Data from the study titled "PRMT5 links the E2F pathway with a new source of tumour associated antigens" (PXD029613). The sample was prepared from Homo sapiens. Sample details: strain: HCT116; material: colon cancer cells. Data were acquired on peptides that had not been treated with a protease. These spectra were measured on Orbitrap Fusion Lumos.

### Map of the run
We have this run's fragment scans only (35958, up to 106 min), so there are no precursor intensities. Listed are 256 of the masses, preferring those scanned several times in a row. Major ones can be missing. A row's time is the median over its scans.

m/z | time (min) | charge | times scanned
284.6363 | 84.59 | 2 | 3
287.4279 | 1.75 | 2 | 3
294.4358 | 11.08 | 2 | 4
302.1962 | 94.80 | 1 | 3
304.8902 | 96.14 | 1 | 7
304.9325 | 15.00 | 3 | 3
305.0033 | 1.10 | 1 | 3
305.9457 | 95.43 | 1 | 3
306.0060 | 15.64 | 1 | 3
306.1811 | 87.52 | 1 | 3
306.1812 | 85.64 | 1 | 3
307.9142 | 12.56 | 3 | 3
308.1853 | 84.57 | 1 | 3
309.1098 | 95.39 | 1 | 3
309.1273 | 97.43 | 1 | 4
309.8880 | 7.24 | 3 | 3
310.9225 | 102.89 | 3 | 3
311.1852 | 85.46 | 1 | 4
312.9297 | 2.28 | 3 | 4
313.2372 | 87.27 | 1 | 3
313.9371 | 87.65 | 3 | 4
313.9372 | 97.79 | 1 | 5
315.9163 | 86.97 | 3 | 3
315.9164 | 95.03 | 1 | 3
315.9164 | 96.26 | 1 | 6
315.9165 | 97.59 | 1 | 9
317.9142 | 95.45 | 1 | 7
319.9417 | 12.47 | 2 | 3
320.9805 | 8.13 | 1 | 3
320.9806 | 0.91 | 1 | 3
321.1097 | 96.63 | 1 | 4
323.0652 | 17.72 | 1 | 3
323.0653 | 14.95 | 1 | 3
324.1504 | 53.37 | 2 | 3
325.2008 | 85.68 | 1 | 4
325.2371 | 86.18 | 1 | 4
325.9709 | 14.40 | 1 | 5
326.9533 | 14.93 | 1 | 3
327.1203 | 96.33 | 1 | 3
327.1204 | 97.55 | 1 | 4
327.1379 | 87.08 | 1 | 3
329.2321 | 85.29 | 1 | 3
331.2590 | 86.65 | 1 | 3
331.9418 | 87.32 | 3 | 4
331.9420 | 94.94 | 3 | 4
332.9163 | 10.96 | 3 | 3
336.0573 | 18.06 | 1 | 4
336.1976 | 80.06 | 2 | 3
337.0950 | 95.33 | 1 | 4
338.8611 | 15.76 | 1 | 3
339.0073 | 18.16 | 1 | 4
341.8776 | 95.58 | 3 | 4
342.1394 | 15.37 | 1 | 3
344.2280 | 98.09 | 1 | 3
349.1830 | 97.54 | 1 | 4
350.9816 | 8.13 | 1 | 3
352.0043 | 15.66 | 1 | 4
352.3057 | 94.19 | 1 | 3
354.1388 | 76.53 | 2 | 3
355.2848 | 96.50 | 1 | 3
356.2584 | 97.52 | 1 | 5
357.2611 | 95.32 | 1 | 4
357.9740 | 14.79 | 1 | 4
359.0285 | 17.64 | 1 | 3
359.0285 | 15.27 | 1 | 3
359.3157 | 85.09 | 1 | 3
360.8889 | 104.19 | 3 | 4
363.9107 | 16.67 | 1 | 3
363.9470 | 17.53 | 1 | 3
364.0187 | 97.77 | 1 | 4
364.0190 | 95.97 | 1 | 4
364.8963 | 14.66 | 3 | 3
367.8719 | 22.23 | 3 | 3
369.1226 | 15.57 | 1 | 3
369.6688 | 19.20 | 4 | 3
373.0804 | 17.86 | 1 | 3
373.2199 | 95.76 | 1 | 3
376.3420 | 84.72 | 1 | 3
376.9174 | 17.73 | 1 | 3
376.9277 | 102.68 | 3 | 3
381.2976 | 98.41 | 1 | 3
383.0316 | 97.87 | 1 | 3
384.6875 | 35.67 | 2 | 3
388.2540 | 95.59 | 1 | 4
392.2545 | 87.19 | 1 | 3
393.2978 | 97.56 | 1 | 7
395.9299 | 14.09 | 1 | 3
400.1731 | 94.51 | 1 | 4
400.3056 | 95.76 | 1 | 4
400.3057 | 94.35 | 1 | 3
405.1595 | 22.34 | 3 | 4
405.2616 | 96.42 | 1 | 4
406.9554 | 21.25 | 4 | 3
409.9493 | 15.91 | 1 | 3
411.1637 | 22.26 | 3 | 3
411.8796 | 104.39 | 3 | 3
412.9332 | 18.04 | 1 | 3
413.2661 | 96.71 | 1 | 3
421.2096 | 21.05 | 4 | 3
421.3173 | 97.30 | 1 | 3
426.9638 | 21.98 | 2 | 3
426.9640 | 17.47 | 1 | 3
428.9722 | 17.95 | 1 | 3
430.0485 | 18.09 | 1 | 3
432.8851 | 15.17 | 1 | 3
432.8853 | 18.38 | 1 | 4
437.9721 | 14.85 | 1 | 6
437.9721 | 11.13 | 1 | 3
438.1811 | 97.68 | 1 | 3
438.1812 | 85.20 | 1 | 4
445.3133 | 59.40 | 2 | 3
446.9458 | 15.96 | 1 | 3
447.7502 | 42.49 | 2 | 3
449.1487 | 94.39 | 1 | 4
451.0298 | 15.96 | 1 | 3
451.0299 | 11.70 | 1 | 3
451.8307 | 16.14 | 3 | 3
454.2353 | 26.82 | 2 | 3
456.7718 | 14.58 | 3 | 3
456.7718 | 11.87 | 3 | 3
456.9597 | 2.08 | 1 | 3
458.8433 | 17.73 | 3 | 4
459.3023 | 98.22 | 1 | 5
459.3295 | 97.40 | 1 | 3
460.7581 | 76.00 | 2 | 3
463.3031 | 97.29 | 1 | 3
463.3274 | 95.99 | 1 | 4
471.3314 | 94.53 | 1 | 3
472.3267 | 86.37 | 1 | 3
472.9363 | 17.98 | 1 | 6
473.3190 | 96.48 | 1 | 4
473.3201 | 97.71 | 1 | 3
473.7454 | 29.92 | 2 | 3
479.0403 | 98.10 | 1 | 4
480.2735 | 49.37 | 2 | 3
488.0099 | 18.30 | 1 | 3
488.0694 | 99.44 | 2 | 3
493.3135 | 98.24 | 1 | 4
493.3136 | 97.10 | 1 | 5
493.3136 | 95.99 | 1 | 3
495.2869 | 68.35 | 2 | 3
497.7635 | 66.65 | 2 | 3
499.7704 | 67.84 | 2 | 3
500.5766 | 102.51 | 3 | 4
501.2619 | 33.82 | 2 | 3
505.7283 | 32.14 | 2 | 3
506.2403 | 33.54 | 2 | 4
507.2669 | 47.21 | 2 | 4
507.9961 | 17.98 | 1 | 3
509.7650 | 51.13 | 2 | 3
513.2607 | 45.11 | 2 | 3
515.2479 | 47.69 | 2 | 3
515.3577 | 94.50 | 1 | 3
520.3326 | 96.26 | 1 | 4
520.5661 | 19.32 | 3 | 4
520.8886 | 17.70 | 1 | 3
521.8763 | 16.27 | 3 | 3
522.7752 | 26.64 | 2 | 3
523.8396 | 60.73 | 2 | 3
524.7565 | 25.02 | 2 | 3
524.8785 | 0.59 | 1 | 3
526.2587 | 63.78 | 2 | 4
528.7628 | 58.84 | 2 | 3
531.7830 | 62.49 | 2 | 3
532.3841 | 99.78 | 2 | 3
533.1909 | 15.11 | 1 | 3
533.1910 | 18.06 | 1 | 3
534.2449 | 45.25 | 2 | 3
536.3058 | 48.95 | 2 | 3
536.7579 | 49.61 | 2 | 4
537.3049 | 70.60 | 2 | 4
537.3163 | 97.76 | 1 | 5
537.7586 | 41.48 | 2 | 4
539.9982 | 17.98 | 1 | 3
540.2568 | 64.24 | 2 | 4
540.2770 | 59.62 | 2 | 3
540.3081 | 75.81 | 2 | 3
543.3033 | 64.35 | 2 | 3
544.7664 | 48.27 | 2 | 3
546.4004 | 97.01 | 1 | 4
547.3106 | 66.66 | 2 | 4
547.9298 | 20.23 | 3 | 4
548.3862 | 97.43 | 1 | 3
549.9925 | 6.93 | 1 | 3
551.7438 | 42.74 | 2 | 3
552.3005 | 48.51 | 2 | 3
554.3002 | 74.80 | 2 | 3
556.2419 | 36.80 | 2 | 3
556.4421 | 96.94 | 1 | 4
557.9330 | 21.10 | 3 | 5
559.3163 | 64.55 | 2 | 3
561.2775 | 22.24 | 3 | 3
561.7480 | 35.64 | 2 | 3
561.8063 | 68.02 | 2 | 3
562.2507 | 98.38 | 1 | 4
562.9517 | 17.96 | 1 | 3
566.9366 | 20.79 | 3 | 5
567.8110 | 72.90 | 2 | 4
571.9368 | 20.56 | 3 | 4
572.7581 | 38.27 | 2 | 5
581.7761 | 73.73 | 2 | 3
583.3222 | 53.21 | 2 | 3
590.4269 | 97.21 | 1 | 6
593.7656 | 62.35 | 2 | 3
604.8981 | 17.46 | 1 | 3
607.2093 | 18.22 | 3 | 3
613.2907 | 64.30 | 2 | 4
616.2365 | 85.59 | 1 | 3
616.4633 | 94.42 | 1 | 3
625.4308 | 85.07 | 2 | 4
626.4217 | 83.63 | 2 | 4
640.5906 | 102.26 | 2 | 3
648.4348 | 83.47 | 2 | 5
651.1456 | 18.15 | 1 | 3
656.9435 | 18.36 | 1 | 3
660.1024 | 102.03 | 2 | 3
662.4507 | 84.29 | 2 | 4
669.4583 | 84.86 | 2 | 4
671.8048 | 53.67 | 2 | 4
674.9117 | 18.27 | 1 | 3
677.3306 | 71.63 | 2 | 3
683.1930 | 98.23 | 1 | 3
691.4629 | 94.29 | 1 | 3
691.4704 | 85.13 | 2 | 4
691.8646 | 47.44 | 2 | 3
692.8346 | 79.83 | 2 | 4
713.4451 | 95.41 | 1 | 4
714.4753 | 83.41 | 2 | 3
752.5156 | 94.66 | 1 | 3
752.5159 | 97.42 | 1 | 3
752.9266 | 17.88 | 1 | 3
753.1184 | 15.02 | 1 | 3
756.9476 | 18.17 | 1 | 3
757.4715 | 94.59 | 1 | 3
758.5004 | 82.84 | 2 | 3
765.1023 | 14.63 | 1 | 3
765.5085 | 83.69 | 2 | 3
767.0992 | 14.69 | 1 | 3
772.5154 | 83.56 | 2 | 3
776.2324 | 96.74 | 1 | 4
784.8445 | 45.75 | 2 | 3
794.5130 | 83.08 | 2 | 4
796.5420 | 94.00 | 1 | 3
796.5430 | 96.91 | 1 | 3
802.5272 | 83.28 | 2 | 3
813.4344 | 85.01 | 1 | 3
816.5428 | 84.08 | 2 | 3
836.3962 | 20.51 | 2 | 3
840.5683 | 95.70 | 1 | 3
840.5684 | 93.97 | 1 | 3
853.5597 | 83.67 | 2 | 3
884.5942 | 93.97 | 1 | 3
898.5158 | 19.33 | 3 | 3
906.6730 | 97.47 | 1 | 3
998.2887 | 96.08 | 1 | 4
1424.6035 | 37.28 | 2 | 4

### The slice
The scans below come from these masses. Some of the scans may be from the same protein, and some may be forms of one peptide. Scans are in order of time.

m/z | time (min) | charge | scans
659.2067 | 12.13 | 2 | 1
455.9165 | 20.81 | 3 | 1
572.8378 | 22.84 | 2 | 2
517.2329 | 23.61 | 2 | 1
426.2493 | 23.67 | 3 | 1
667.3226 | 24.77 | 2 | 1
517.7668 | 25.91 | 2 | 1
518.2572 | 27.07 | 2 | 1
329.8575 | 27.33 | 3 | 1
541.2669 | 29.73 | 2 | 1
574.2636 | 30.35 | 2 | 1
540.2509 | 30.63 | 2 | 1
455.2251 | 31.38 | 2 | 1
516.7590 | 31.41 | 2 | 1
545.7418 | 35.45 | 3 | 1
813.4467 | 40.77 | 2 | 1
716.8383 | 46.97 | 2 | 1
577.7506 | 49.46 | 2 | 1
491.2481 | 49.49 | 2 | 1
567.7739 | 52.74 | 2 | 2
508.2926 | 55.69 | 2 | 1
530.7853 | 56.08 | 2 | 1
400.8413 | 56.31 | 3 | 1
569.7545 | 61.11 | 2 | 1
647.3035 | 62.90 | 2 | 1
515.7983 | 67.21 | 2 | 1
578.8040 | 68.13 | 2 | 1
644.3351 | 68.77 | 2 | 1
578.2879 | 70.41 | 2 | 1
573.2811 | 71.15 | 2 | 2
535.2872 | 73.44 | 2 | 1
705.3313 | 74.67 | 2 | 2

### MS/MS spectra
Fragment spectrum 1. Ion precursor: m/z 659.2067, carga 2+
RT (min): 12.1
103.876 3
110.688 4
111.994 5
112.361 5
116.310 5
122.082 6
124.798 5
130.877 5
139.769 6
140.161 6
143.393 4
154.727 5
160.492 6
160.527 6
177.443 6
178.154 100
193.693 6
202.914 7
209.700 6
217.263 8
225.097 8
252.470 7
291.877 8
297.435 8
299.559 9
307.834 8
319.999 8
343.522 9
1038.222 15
Ranked matches: unidentified

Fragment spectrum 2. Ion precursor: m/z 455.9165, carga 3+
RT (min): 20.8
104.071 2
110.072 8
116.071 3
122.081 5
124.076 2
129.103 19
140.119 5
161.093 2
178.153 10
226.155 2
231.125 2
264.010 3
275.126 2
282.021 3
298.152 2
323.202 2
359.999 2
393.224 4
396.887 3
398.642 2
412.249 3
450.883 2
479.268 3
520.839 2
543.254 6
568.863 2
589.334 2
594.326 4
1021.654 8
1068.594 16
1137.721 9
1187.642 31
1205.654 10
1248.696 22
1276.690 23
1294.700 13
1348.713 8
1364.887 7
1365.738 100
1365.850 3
Ranked matches:
1. REQELRQKHAA: 90%
Protein: Serine/threonine-protein kinase TAO2 (TAOK2, Q9UL54)
Annotated peaks:
- 110.07: immonium H
- 161.09: y2
- 298.15: y3
- 412.25: y7++
- 543.25: b4
- 594.33: b9-H2O++
- 1068.59: b8
- 1187.64: b9-H2O
- 1205.65: b9
- 1248.70: a10
- 1276.69: b10
- 1365.74: precursor

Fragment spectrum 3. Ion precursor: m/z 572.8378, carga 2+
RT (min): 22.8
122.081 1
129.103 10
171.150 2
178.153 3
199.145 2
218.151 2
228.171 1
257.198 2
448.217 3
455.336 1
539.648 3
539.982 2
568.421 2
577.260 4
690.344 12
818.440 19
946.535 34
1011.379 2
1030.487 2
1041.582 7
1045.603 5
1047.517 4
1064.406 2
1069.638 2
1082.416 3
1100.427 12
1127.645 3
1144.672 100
Ranked matches:
1. VVKKIETRDG: 99%
Protein: Keratin, type II cytoskeletal 8 (KRT8, P05787) (or a close relative)
Annotated peaks:
- 171.15: a2
- 199.15: b2
- 448.22: y4
- 455.34: b4
- 568.42: b5
- 577.26: y5
- 690.34: y6
- 818.44: y7
- 946.54: y8
- 1045.60: y9
- 1069.64: b9
- 1144.67: precursor

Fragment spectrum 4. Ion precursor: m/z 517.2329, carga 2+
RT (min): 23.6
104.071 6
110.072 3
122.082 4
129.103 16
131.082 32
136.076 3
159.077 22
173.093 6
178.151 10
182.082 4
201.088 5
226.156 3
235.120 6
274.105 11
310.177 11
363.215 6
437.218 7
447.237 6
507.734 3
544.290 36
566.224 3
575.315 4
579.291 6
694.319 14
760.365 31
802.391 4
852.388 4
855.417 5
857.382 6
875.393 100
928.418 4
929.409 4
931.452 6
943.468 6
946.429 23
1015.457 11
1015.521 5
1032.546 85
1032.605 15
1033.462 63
Ranked matches:
1. SADSEPHKY: 99%
Protein: PR domain zinc finger protein 15 (PRDM15, P57071)
Annotated peaks:
- 110.07: immonium H
- 131.08: a2
- 136.08: immonium Y
- 159.08: b2
- 182.08: y1
- 235.12: internal-PH
- 274.11: b3
- 310.18: y2
- 363.22: internal-PHK
- 447.24: y3
- 544.29: y4
- 760.37: y6
- 852.39: b8
- 857.38: y7-H2O
- 875.39: y7
- 928.42: y8-H2O
- 929.41: y8-NH3
- 946.43: y8
- 1033.46: precursor

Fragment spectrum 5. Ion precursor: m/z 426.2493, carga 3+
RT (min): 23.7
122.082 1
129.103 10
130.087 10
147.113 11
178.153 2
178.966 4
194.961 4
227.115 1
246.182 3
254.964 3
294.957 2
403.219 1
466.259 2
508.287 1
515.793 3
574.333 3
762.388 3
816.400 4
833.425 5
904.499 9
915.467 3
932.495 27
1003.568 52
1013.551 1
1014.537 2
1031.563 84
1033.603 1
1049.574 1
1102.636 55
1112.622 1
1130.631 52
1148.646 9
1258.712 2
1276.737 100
Ranked matches:
1. SRTSSSRAVVVK: 99%
Protein: Keratin, type II cytoskeletal 8 (KRT8, P05787) (or a close relative)
Annotated peaks:
- 129.10: y1-H2O
- 130.09: y1-NH3
- 147.11: y1
- 227.12: b2-NH3
- 246.18: y2
- 762.39: b7
- 816.40: b8-NH3
- 833.43: b8
- 904.50: a9
- 915.47: b9-NH3
- 932.50: b9
- 1003.57: a10
- 1013.55: b10-H2O
- 1014.54: b10-NH3
- 1031.56: b10
- 1033.60: y10
- 1102.64: a11
- 1112.62: b11-H2O
- 1130.63: b11
- 1276.74: precursor

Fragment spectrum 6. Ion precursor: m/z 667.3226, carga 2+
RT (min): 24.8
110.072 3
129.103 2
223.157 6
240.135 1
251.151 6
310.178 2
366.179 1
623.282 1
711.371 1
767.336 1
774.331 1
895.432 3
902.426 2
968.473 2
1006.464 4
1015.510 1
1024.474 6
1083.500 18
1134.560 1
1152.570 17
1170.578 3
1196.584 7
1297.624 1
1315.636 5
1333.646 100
Ranked matches:
1. HIDEQSGKEKY: 99%
Protein: DNA-directed RNA polymerase III subunit RPC1 (POLR3A, O14802)
Annotated peaks:
- 110.07: immonium H
- 223.16: a2
- 251.15: b2
- 310.18: y2
- 366.18: b3
- 623.28: b5
- 711.37: y6
- 767.34: b7
- 895.43: b8
- 968.47: y8
- 1006.46: b9-H2O
- 1024.47: b9
- 1083.50: y9
- 1134.56: b10-H2O
- 1152.57: b10
- 1196.58: y10
- 1333.65: precursor

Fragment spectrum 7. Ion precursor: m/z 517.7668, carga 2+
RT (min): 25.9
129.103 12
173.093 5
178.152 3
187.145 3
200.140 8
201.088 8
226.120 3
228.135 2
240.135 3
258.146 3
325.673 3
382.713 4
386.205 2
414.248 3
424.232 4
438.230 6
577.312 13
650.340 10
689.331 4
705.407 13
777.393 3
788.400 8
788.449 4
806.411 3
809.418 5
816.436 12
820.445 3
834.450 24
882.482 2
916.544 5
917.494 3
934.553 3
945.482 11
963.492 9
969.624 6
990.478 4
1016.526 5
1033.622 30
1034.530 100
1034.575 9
Ranked matches:
1. AEEKYRPAA: 99%
Protein: Ubiquitin carboxyl-terminal hydrolase 34 (USP34, Q70CQ2)
Annotated peaks:
- 173.09: a2
- 201.09: b2
- 240.14: y3-H2O
- 258.15: y3
- 414.25: y4
- 577.31: y5
- 705.41: y6
- 777.39: b6
- 816.44: y7-H2O
- 834.45: y7
- 917.49: a8
- 945.48: b8
- 963.49: y8
- 1034.53: precursor

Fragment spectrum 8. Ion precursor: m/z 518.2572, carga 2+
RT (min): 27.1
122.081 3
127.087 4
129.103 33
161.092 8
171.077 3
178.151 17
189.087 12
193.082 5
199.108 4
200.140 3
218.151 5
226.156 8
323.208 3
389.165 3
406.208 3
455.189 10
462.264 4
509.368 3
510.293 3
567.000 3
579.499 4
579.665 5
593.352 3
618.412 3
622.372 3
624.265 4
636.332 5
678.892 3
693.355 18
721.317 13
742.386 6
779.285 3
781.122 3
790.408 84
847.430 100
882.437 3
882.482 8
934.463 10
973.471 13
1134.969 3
Ranked matches:
1. TSGPGSRISSS: 99%
Protein: Keratin, type II cytoskeletal 8 (KRT8, P05787) (or a close relative)
Annotated peaks:
- 161.09: a2
- 171.08: b2-H2O
- 189.09: b2
- 193.08: y2
- 636.33: y6
- 693.36: y7
- 790.41: y8
- 847.43: y9
- 934.46: y10

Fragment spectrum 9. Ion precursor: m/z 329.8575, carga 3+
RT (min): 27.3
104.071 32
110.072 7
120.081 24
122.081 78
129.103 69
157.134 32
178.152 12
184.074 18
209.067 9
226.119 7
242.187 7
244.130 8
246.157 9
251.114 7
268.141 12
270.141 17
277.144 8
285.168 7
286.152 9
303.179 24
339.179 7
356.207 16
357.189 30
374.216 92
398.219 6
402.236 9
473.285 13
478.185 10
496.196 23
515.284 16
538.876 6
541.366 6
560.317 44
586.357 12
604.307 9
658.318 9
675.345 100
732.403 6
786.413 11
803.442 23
Ranked matches:
1. ALKDSVQRA: 99%
Protein: Lysine-specific demethylase 5B (KDM5B, Q9UGL1)
Annotated peaks:
- 157.13: a2
- 242.19: internal-LK
- 244.13: internal-KD
- 246.16: y2
- 285.17: internal-QR
- 356.21: y3-H2O
- 357.19: y3-NH3
- 374.22: y3
- 473.29: y4
- 515.28: b5
- 560.32: y5
- 658.32: y6-NH3
- 675.35: y6
- 786.41: y7-NH3
- 803.44: y7

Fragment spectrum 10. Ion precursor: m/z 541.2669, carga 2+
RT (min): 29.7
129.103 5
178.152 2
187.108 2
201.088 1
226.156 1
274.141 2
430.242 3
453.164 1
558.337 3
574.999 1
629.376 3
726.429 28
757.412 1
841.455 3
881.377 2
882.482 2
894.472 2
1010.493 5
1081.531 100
Ranked matches:
1. (pyro)-QEDPAKRPSA: 99%
Protein: Triple functional domain protein (TRIO, O75962)
Annotated peaks:
- 274.14: y3
- 430.24: y4
- 453.16: b4
- 558.34: y5
- 629.38: y6
- 726.43: y7
- 841.46: y8
- 1081.53: precursor

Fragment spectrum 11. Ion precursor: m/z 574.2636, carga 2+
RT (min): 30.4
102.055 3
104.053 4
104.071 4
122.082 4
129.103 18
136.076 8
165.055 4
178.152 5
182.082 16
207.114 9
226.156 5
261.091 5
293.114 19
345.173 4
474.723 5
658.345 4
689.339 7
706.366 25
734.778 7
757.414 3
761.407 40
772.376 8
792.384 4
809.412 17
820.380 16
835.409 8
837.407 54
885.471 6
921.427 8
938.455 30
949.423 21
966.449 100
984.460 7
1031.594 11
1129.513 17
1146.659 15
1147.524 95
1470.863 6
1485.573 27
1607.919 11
Ranked matches:
1. KRYSGNMEY: 90%
Protein: Serine/threonine-protein kinase LATS1 (LATS1, O95835)
Annotated peaks:
- 102.06: immonium E
- 104.05: immonium M
- 136.08: immonium Y
- 182.08: y1
- 261.09: internal-ME
- 293.11: y2-H2O
- 345.17: b6-NH3++
- 474.72: b8-H2O++
- 689.34: b6-NH3
- 706.37: b6
- 809.41: a7
- 820.38: b7-NH3
- 837.41: b7
- 938.46: a8
- 949.42: b8-NH3
- 966.45: b8
- 1147.52: precursor

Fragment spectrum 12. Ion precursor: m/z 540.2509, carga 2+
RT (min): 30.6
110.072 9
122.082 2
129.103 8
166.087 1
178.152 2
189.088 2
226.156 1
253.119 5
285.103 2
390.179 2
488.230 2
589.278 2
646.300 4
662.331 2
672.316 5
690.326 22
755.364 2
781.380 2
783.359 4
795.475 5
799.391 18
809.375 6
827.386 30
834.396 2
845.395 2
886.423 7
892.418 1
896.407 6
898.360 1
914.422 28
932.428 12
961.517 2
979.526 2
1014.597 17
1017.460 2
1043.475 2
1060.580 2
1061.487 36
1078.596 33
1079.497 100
Ranked matches:
1. ARMETTHSF: 99%
Protein: Lipoma-preferred partner (LPP, Q93052)
Annotated peaks:
- 110.07: immonium H
- 166.09: y1
- 253.12: y2
- 390.18: y3
- 488.23: b4
- 589.28: b5
- 662.33: a6
- 672.32: b6-H2O
- 690.33: b6
- 799.39: a7
- 809.38: b7-H2O
- 827.39: b7
- 886.42: a8
- 896.41: b8-H2O
- 914.42: b8
- 1079.50: precursor

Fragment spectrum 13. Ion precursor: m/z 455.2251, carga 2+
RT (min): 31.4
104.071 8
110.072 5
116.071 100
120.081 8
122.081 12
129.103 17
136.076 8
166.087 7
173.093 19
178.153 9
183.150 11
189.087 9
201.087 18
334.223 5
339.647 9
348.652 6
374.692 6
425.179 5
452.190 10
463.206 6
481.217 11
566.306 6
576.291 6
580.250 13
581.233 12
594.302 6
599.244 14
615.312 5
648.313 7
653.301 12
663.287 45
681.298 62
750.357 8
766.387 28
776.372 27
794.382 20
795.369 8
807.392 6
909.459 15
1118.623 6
Ranked matches:
1. AEGGHQTIP: 99%
Protein: Receptor-type tyrosine-protein phosphatase gamma (PTPRG, P23470)
Annotated peaks:
- 110.07: immonium H
- 116.07: y1
- 173.09: a2
- 201.09: b2
- 452.19: b5
- 580.25: b6
- 653.30: a7
- 663.29: b7-H2O
- 681.30: b7
- 766.39: a8
- 776.37: b8-H2O
- 794.38: b8

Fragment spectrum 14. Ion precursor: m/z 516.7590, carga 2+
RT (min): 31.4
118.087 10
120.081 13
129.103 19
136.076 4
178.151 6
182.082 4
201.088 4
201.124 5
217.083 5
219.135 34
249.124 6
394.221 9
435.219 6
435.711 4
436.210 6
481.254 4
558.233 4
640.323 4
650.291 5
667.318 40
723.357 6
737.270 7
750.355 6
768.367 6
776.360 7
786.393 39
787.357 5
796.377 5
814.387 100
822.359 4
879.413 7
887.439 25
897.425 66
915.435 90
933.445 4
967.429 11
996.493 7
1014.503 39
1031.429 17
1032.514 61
Ranked matches:
1. KQHSGEFTV: 98%
Protein: PCNA-interacting partner (PARPBP, Q9NWS1)
Annotated peaks:
- 118.09: y1
- 120.08: immonium F
- 201.12: y2-H2O
- 219.14: y2
- 249.12: internal-FT
- 394.22: b3
- 481.25: b4
- 650.29: b6-NH3
- 667.32: b6
- 776.36: y7
- 786.39: a7
- 796.38: b7-H2O
- 814.39: b7
- 887.44: a8
- 897.43: b8-H2O
- 915.44: b8
- 1032.51: precursor

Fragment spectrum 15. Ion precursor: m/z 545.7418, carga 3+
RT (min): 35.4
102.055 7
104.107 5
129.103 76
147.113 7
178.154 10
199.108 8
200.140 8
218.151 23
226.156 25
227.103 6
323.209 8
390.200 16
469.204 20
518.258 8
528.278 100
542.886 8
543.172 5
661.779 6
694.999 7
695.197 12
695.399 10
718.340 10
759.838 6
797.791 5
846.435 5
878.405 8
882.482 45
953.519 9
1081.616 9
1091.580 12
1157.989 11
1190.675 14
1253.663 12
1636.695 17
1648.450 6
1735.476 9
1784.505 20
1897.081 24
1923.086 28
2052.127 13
Ranked matches: not identified

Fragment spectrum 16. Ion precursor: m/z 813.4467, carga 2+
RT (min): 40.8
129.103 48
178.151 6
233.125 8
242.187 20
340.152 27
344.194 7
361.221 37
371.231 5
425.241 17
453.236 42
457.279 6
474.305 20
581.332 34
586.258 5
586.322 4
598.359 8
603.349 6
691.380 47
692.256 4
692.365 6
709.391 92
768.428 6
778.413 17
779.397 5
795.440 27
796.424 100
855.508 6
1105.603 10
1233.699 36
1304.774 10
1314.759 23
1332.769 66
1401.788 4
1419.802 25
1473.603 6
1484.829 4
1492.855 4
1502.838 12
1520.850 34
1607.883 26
Ranked matches:
1. (ac)-SIRVTQKSYKVSTS: 85%
Protein: Keratin, type II cytoskeletal 8 (KRT8, P05787) (or a close relative)
Annotated peaks:
- 344.19: internal-QKS
- 457.28: internal-VTQK
- 855.51: b7
- 1105.60: b9
- 1233.70: b10
- 1304.77: a11
- 1314.76: b11-H2O
- 1332.77: b11
- 1401.79: b12-H2O
- 1419.80: b12
- 1492.86: a13
- 1502.84: b13-H2O
- 1520.85: b13

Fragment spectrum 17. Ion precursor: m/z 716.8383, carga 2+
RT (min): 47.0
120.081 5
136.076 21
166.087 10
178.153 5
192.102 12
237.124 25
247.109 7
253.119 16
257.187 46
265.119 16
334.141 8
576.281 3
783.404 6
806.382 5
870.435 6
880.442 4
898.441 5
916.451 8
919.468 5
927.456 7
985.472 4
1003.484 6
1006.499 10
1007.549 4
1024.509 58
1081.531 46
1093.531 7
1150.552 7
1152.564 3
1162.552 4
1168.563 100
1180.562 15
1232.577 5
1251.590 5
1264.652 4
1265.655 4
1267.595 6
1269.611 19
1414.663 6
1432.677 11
Ranked matches:
1. YTSGPGSRISSSSF: 99%
Protein: Keratin, type II cytoskeletal 8 (KRT8, P05787) (or a close relative)
Annotated peaks:
- 120.08: immonium F
- 136.08: immonium Y
- 166.09: y1
- 237.12: a2
- 247.11: b2-H2O
- 253.12: y2
- 265.12: b2
- 334.14: b3-H2O
- 783.40: y7
- 806.38: b8
- 870.44: y8
- 919.47: b9
- 927.46: y9
- 1006.50: b10
- 1024.51: y10
- 1081.53: y11
- 1093.53: b11
- 1150.55: y12-H2O
- 1152.56: a12
- 1162.55: b12-H2O
- 1168.56: y12
- 1180.56: b12
- 1251.59: y13-H2O
- 1267.60: b13
- 1269.61: y13
- 1432.68: precursor

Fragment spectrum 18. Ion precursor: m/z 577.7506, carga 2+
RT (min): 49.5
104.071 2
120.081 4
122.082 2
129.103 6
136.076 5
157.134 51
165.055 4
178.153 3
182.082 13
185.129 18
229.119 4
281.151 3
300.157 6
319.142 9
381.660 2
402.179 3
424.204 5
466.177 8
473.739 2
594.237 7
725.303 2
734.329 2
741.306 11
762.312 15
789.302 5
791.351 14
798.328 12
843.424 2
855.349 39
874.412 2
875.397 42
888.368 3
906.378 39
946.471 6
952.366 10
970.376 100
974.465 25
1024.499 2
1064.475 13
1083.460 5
Ranked matches:
1. ALDGGFQM(ox)HY: 99%
Protein: EP300-interacting inhibitor of differentiation 1 (EID1, Q9Y6B2)
Annotated peaks:
- 120.08: immonium F
- 136.08: immonium Y
- 157.13: a2
- 182.08: y1
- 185.13: b2
- 229.12: internal-LD
- 300.16: b3
- 319.14: y2
- 402.18: y3-CH4SO
- 466.18: y3
- 594.24: y4
- 734.33: y6-CH4SO
- 741.31: y5
- 791.35: y7-CH4SO
- 798.33: y6
- 855.35: y7
- 906.38: y8-CH4SO
- 952.37: y8-H2O
- 970.38: y8
- 1083.46: y9

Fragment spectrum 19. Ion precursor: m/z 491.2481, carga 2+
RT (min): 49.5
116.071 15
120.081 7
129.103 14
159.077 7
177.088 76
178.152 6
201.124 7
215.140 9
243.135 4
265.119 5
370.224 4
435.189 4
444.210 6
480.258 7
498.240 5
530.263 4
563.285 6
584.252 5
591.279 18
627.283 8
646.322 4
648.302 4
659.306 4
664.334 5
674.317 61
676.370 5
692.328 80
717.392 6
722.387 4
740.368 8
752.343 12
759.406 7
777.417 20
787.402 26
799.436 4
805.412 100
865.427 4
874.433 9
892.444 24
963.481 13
Ranked matches:
1. KEGEFTLSA: 99%
Protein: Myosin phosphatase Rho-interacting protein (MPRIP, Q6WCQ1)
Annotated peaks:
- 120.08: immonium F
- 159.08: y2-H2O
- 177.09: y2
- 201.12: internal-LS
- 215.14: internal-TL
- 435.19: internal-GEFT
- 444.21: b4
- 563.29: a5
- 591.28: b5
- 664.33: a6
- 674.32: b6-H2O
- 692.33: b6
- 777.42: a7
- 787.40: b7-H2O
- 805.41: b7
- 874.43: b8-H2O
- 892.44: b8

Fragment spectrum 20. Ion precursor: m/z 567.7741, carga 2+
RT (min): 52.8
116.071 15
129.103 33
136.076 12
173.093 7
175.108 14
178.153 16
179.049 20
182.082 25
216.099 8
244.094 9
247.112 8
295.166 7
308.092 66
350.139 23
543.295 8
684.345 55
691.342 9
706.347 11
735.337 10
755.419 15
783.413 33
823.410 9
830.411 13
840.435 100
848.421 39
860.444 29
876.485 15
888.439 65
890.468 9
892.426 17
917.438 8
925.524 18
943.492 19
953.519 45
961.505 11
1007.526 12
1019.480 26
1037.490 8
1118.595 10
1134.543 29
Ranked matches:
1. AEQFKFHMP: 90%
Protein: Spindle and kinetochore-associated protein 2 (SKA2, Q8WVK7)
Annotated peaks:
- 116.07: y1
- 173.09: a2
- 247.11: y2
- 860.44: a7
- 888.44: b7
- 917.44: y7-NH3
- 1019.48: b8
- 1134.54: precursor

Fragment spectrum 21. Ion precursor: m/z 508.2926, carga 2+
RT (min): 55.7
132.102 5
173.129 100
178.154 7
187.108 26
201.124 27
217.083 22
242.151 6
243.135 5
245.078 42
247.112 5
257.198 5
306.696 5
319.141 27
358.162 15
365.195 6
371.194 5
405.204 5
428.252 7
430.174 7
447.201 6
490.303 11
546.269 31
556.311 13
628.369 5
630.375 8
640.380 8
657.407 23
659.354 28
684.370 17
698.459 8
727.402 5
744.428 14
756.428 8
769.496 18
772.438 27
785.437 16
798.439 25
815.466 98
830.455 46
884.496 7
Ranked matches:
1. SIADKIQQI: 99%
Protein: Dimethyladenosine transferase (DIMT1, Q9UNQ2)
Annotated peaks:
- 132.10: y1
- 173.13: a2
- 201.12: b2
- 242.15: y2-H2O
- 243.14: y2-NH3
- 371.19: y3-NH3
- 428.25: internal-IADK
- 628.37: b6
- 727.40: y6-NH3
- 744.43: y6
- 756.43: b7
- 798.44: y7-NH3
- 815.47: y7
- 884.50: b8

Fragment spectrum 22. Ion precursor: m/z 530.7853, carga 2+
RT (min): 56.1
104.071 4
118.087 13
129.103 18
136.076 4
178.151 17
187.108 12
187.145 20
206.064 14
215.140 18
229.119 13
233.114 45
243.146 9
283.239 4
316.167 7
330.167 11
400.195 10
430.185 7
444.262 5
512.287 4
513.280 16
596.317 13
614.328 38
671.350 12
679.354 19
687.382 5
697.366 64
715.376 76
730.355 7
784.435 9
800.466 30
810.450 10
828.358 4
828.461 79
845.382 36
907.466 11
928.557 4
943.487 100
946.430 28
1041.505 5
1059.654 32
Ranked matches:
1. RQDLTTLDV: 99%
Protein: Eukaryotic translation initiation factor 2 subunit 3 (EIF2S3, P41091) (or a close relative)
Annotated peaks:
- 118.09: y1
- 187.15: internal-LT-CO
- 215.14: internal-LT
- 229.12: internal-DL
- 233.11: y2
- 330.17: internal-DLT
- 400.20: b3
- 513.28: b4
- 596.32: b5-H2O
- 614.33: b5
- 687.38: a6
- 697.37: b6-H2O
- 715.38: b6
- 800.47: a7
- 810.45: b7-H2O
- 828.46: b7
- 943.49: b8

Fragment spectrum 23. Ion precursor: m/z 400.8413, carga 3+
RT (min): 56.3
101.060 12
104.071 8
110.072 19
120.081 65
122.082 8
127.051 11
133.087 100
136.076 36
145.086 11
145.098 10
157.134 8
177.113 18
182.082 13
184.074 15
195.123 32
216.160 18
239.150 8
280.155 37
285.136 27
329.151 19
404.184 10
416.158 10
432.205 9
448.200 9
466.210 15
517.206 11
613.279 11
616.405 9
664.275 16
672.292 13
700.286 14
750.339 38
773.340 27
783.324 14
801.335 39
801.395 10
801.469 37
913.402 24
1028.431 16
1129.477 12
Ranked matches:
1. ATDYHFHFY: 99%
Protein: Myelin regulatory factor (MYRF, Q9Y2G1)
Annotated peaks:
- 110.07: immonium H
- 120.08: immonium F
- 136.08: immonium Y
- 145.10: a2
- 182.08: y1
- 329.15: y2
- 416.16: internal-DYH
- 432.21: internal-FHF
- 448.20: y3-H2O
- 466.21: y3
- 517.21: internal-TDYH
- 613.28: y4
- 750.34: y5
- 913.40: y6
- 1028.43: y7
- 1129.48: y8

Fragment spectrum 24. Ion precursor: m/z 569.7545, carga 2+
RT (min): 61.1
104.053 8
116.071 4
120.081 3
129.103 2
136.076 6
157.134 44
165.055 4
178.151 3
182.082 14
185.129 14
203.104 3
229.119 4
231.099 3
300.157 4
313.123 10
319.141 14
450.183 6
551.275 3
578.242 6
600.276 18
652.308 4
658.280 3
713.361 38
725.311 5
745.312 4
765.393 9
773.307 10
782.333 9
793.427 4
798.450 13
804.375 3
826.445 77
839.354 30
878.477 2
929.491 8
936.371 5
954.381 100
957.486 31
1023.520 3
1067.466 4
Relative to scan 18, the neutral mass is about 15.99 Da lighter. The peaks in common include that scan's b2, b3, y1 and y2. Moved by the same mass: scan 18's y3 to 450.18, y4 to 578.24, y5 to 725.31, y6 to 782.33, y7 to 839.35.
Ranked matches:
1. ALDGGFQMHY: 99%
Protein: EP300-interacting inhibitor of differentiation 1 (EID1, Q9Y6B2)
Annotated peaks:
- 104.05: immonium M
- 120.08: immonium F
- 136.08: immonium Y
- 157.13: a2
- 182.08: y1
- 185.13: b2
- 229.12: internal-LD
- 300.16: b3
- 319.14: y2
- 450.18: y3
- 578.24: y4
- 725.31: y5
- 782.33: y6
- 839.35: y7
- 936.37: y8-H2O
- 954.38: y8
- 1067.47: y9

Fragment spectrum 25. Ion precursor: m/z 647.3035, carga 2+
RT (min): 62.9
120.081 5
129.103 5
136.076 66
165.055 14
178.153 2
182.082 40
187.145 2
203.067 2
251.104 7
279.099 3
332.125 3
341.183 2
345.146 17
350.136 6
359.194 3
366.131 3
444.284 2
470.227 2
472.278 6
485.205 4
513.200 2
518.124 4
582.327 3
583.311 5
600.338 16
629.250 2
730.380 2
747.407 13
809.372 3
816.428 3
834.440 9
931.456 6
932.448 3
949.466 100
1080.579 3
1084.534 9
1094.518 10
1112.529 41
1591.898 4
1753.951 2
Ranked matches:
1. KTELQFSDYY: 99%
Protein: N-alpha-acetyltransferase 25, NatB auxiliary subunit (NAA25, Q14CX7)
Annotated peaks:
- 120.08: immonium F
- 136.08: immonium Y
- 182.08: y1
- 203.07: internal-SD
- 251.10: internal-DY-CO
- 279.10: internal-DY
- 332.13: internal-FSD-H2O
- 341.18: b3-H2O
- 345.15: y2
- 350.14: internal-FSD
- 359.19: b3
- 366.13: internal-SDY
- 444.28: a4
- 472.28: b4
- 513.20: internal-FSDY
- 582.33: b5-H2O
- 583.31: b5-NH3
- 600.34: b5
- 730.38: b6-NH3
- 747.41: b6
- 816.43: b7-H2O
- 834.44: b7
- 931.46: b8-H2O
- 932.45: b8-NH3
- 949.47: b8
- 1084.53: a9
- 1094.52: b9-H2O
- 1112.53: b9

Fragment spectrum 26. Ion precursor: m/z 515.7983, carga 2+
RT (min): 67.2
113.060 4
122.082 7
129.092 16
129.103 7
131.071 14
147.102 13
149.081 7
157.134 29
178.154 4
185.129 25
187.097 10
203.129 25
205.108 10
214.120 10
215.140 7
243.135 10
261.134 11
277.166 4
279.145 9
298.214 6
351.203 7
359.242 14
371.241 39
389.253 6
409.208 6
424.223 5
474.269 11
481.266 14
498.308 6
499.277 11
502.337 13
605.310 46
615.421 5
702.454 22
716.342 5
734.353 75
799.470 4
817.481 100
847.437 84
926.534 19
Ranked matches:
1. NVDSLITRL: 99%
Protein: Serine/threonine-protein phosphatase PP1-beta catalytic subunit (PPP1CB, P62140)
Annotated peaks:
- 214.12: b2
- 371.24: y3-H2O
- 389.25: y3
- 502.34: y4
- 615.42: y5
- 702.45: y6
- 799.47: y7-H2O
- 817.48: y7

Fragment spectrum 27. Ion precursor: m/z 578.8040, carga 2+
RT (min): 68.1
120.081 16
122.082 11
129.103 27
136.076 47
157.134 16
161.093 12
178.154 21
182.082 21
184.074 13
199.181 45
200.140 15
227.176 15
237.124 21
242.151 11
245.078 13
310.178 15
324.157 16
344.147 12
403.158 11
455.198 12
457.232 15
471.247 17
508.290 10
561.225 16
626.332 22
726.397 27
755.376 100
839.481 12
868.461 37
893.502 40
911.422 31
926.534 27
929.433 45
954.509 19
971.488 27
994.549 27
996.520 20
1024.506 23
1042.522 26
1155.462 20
Ranked matches:
1. HLFEVELQAA: 90%
Protein: Serine/threonine-protein kinase 11-interacting protein (STK11IP, Q8N1F8)
Annotated peaks:
- 120.08: immonium F
- 161.09: y2
- 471.25: internal-EVEL
- 626.33: b5
- 755.38: b6
- 868.46: b7
- 996.52: b8

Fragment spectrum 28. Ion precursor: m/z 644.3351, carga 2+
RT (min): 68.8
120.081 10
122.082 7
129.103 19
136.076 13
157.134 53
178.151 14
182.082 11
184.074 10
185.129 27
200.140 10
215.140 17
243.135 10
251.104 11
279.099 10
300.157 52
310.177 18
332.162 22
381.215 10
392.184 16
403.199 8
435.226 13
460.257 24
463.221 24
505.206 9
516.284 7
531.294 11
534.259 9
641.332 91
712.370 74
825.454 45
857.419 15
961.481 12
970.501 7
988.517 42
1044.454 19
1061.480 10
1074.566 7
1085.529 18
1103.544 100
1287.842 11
Ranked matches:
1. ALDYLAPYAKY: 99%
Protein: 60S ribosome subunit biogenesis protein NIP7 homolog (NIP7, Q9Y221)
Annotated peaks:
- 136.08: immonium Y
- 157.13: a2
- 182.08: y1
- 185.13: b2
- 200.14: internal-AK
- 251.10: internal-DY-CO
- 279.10: internal-DY
- 300.16: b3
- 310.18: y2
- 332.16: internal-APY
- 381.22: y3
- 392.18: internal-LDY
- 403.20: internal-APYA
- 435.23: a4
- 460.26: internal-PYAK
- 463.22: b4
- 641.33: y5
- 712.37: y6
- 825.45: y7
- 988.52: y8
- 1085.53: y9-H2O
- 1103.54: y9

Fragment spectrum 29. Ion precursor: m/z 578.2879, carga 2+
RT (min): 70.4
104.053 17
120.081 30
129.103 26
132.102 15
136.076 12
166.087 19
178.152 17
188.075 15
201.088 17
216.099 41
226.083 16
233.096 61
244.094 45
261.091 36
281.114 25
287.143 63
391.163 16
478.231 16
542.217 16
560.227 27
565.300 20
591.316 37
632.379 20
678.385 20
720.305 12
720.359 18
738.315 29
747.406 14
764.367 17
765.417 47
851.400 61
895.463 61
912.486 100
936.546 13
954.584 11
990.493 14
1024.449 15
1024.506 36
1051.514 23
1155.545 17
Ranked matches:
1. NEFSLKGVDF: 99%
Protein: Protein C-ets-1 (ETS1, P14921)
Annotated peaks:
- 120.08: immonium F
- 166.09: y1
- 216.10: a2
- 226.08: b2-H2O
- 244.09: b2
- 281.11: y2
- 391.16: b3
- 565.30: y5
- 678.39: y6
- 747.41: y7-H2O
- 765.42: y7
- 895.46: y8-NH3
- 912.49: y8
- 990.49: b9
- 1024.51: y9-NH3

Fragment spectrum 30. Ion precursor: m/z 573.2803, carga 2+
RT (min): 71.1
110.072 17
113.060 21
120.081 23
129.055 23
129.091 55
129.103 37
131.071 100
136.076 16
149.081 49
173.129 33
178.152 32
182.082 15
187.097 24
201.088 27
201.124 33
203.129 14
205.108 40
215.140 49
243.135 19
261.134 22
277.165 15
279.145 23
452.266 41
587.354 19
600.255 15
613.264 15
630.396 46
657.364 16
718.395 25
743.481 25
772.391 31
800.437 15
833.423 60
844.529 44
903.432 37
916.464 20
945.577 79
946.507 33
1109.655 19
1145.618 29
Ranked matches:
1. ELMDYKTFV: 70%
2. LESFKIMDY: 20%
Protein: 26S proteasome non-ATPase regulatory subunit 6 (PSMD6, Q15008), if the peptide is right
Annotated peaks, assuming the first:
- 120.08: immonium F
- 136.08: immonium Y
- 215.14: a2
- 243.14: b2
- 657.36: y5
- 772.39: y6
- 903.43: y7

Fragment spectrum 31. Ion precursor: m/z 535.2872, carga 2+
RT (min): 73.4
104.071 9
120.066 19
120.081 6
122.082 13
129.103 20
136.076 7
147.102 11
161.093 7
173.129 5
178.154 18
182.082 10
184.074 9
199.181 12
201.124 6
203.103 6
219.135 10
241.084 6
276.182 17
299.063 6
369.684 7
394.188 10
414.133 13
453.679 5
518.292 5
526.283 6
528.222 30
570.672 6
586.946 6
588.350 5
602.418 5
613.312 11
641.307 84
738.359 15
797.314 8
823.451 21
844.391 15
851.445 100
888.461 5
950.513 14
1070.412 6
Ranked matches:
1. NEFHIPLVT: 98%
Protein: DNA-directed RNA polymerase III subunit RPC1 (POLR3A, O14802)
Annotated peaks:
- 120.07: y1
- 120.08: immonium F
- 201.12: y2-H2O
- 219.14: y2
- 369.68: b6++
- 526.28: precursor-H2O++
- 528.22: b4
- 613.31: a5
- 641.31: b5
- 738.36: b6
- 823.45: a7
- 851.45: b7
- 950.51: b8

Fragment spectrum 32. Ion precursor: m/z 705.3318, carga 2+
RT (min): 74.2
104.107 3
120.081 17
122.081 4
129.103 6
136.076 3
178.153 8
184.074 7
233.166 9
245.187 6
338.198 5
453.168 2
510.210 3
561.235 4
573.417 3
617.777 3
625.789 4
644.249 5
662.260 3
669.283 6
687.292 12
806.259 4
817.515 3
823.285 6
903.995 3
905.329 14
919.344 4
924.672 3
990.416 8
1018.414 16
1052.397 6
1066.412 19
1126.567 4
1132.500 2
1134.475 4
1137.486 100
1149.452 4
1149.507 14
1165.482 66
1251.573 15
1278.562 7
Ranked matches: unknown

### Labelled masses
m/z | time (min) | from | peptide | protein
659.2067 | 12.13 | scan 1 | no label | -
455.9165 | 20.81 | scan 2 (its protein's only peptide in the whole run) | REQELRQKHAA | TAOK2 (rests on one peptide)
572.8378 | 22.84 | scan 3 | VVKKIETRDG | KRT8 (or a close relative)
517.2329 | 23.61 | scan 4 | SADSEPHKY | PRDM15
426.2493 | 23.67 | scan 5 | SRTSSSRAVVVK | KRT8 (or a close relative)
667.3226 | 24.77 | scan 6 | HIDEQSGKEKY | POLR3A
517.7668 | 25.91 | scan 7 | AEEKYRPAA | USP34
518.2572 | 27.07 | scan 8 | TSGPGSRISSS | KRT8 (or a close relative)
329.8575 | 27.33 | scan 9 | ALKDSVQRA | KDM5B
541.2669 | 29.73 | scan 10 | (pyro)-QEDPAKRPSA | TRIO
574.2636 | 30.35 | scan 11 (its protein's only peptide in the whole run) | KRYSGNMEY | LATS1 (rests on one peptide)
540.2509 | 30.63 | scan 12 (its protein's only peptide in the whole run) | ARMETTHSF | LPP (rests on one peptide)
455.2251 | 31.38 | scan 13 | AEGGHQTIP | PTPRG
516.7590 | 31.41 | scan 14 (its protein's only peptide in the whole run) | KQHSGEFTV | PARPBP (rests on one peptide)
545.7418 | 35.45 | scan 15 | no label | -
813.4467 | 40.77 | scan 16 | (ac)-SIRVTQKSYKVSTS | KRT8 (or a close relative)
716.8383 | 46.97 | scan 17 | YTSGPGSRISSSSF | KRT8 (or a close relative)
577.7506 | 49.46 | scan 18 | ALDGGFQM(ox)HY | EID1
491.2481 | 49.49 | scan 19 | KEGEFTLSA | MPRIP
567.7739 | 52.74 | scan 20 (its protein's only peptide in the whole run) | AEQFKFHMP | SKA2 (rests on one peptide)
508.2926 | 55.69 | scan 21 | SIADKIQQI | DIMT1
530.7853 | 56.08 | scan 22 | RQDLTTLDV | EIF2S3 (or a close relative)
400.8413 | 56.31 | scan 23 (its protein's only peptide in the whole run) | ATDYHFHFY | MYRF (rests on one peptide)
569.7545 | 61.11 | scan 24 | ALDGGFQMHY | EID1
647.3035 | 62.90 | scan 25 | KTELQFSDYY | NAA25
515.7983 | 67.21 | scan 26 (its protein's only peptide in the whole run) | NVDSLITRL | PPP1CB (rests on one peptide)
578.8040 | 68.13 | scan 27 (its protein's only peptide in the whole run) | HLFEVELQAA | STK11IP (rests on one peptide)
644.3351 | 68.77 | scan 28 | ALDYLAPYAKY | NIP7
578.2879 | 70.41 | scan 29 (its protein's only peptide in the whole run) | NEFSLKGVDF | ETS1 (rests on one peptide)
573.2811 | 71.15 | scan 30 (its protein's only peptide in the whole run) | ELMDYKTFV (uncertain) | PSMD6, if the peptide is right (rests on one peptide)
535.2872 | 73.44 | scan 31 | NEFHIPLVT | POLR3A
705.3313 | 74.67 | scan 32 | no label | -

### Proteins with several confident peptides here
- Scans 3, 5, 8, 16 and 17: 5 peptides of Keratin, type II cytoskeletal 8 (KRT8, P05787). These scans cover residues 2-15, 25-38 and 453-471 of its 483 residues.
- Scans 6 and 31: 2 peptides of DNA-directed RNA polymerase III subunit RPC1 (POLR3A, O14802). These scans cover residues 1213-1223 and 1382-1390 of its 1390 residues.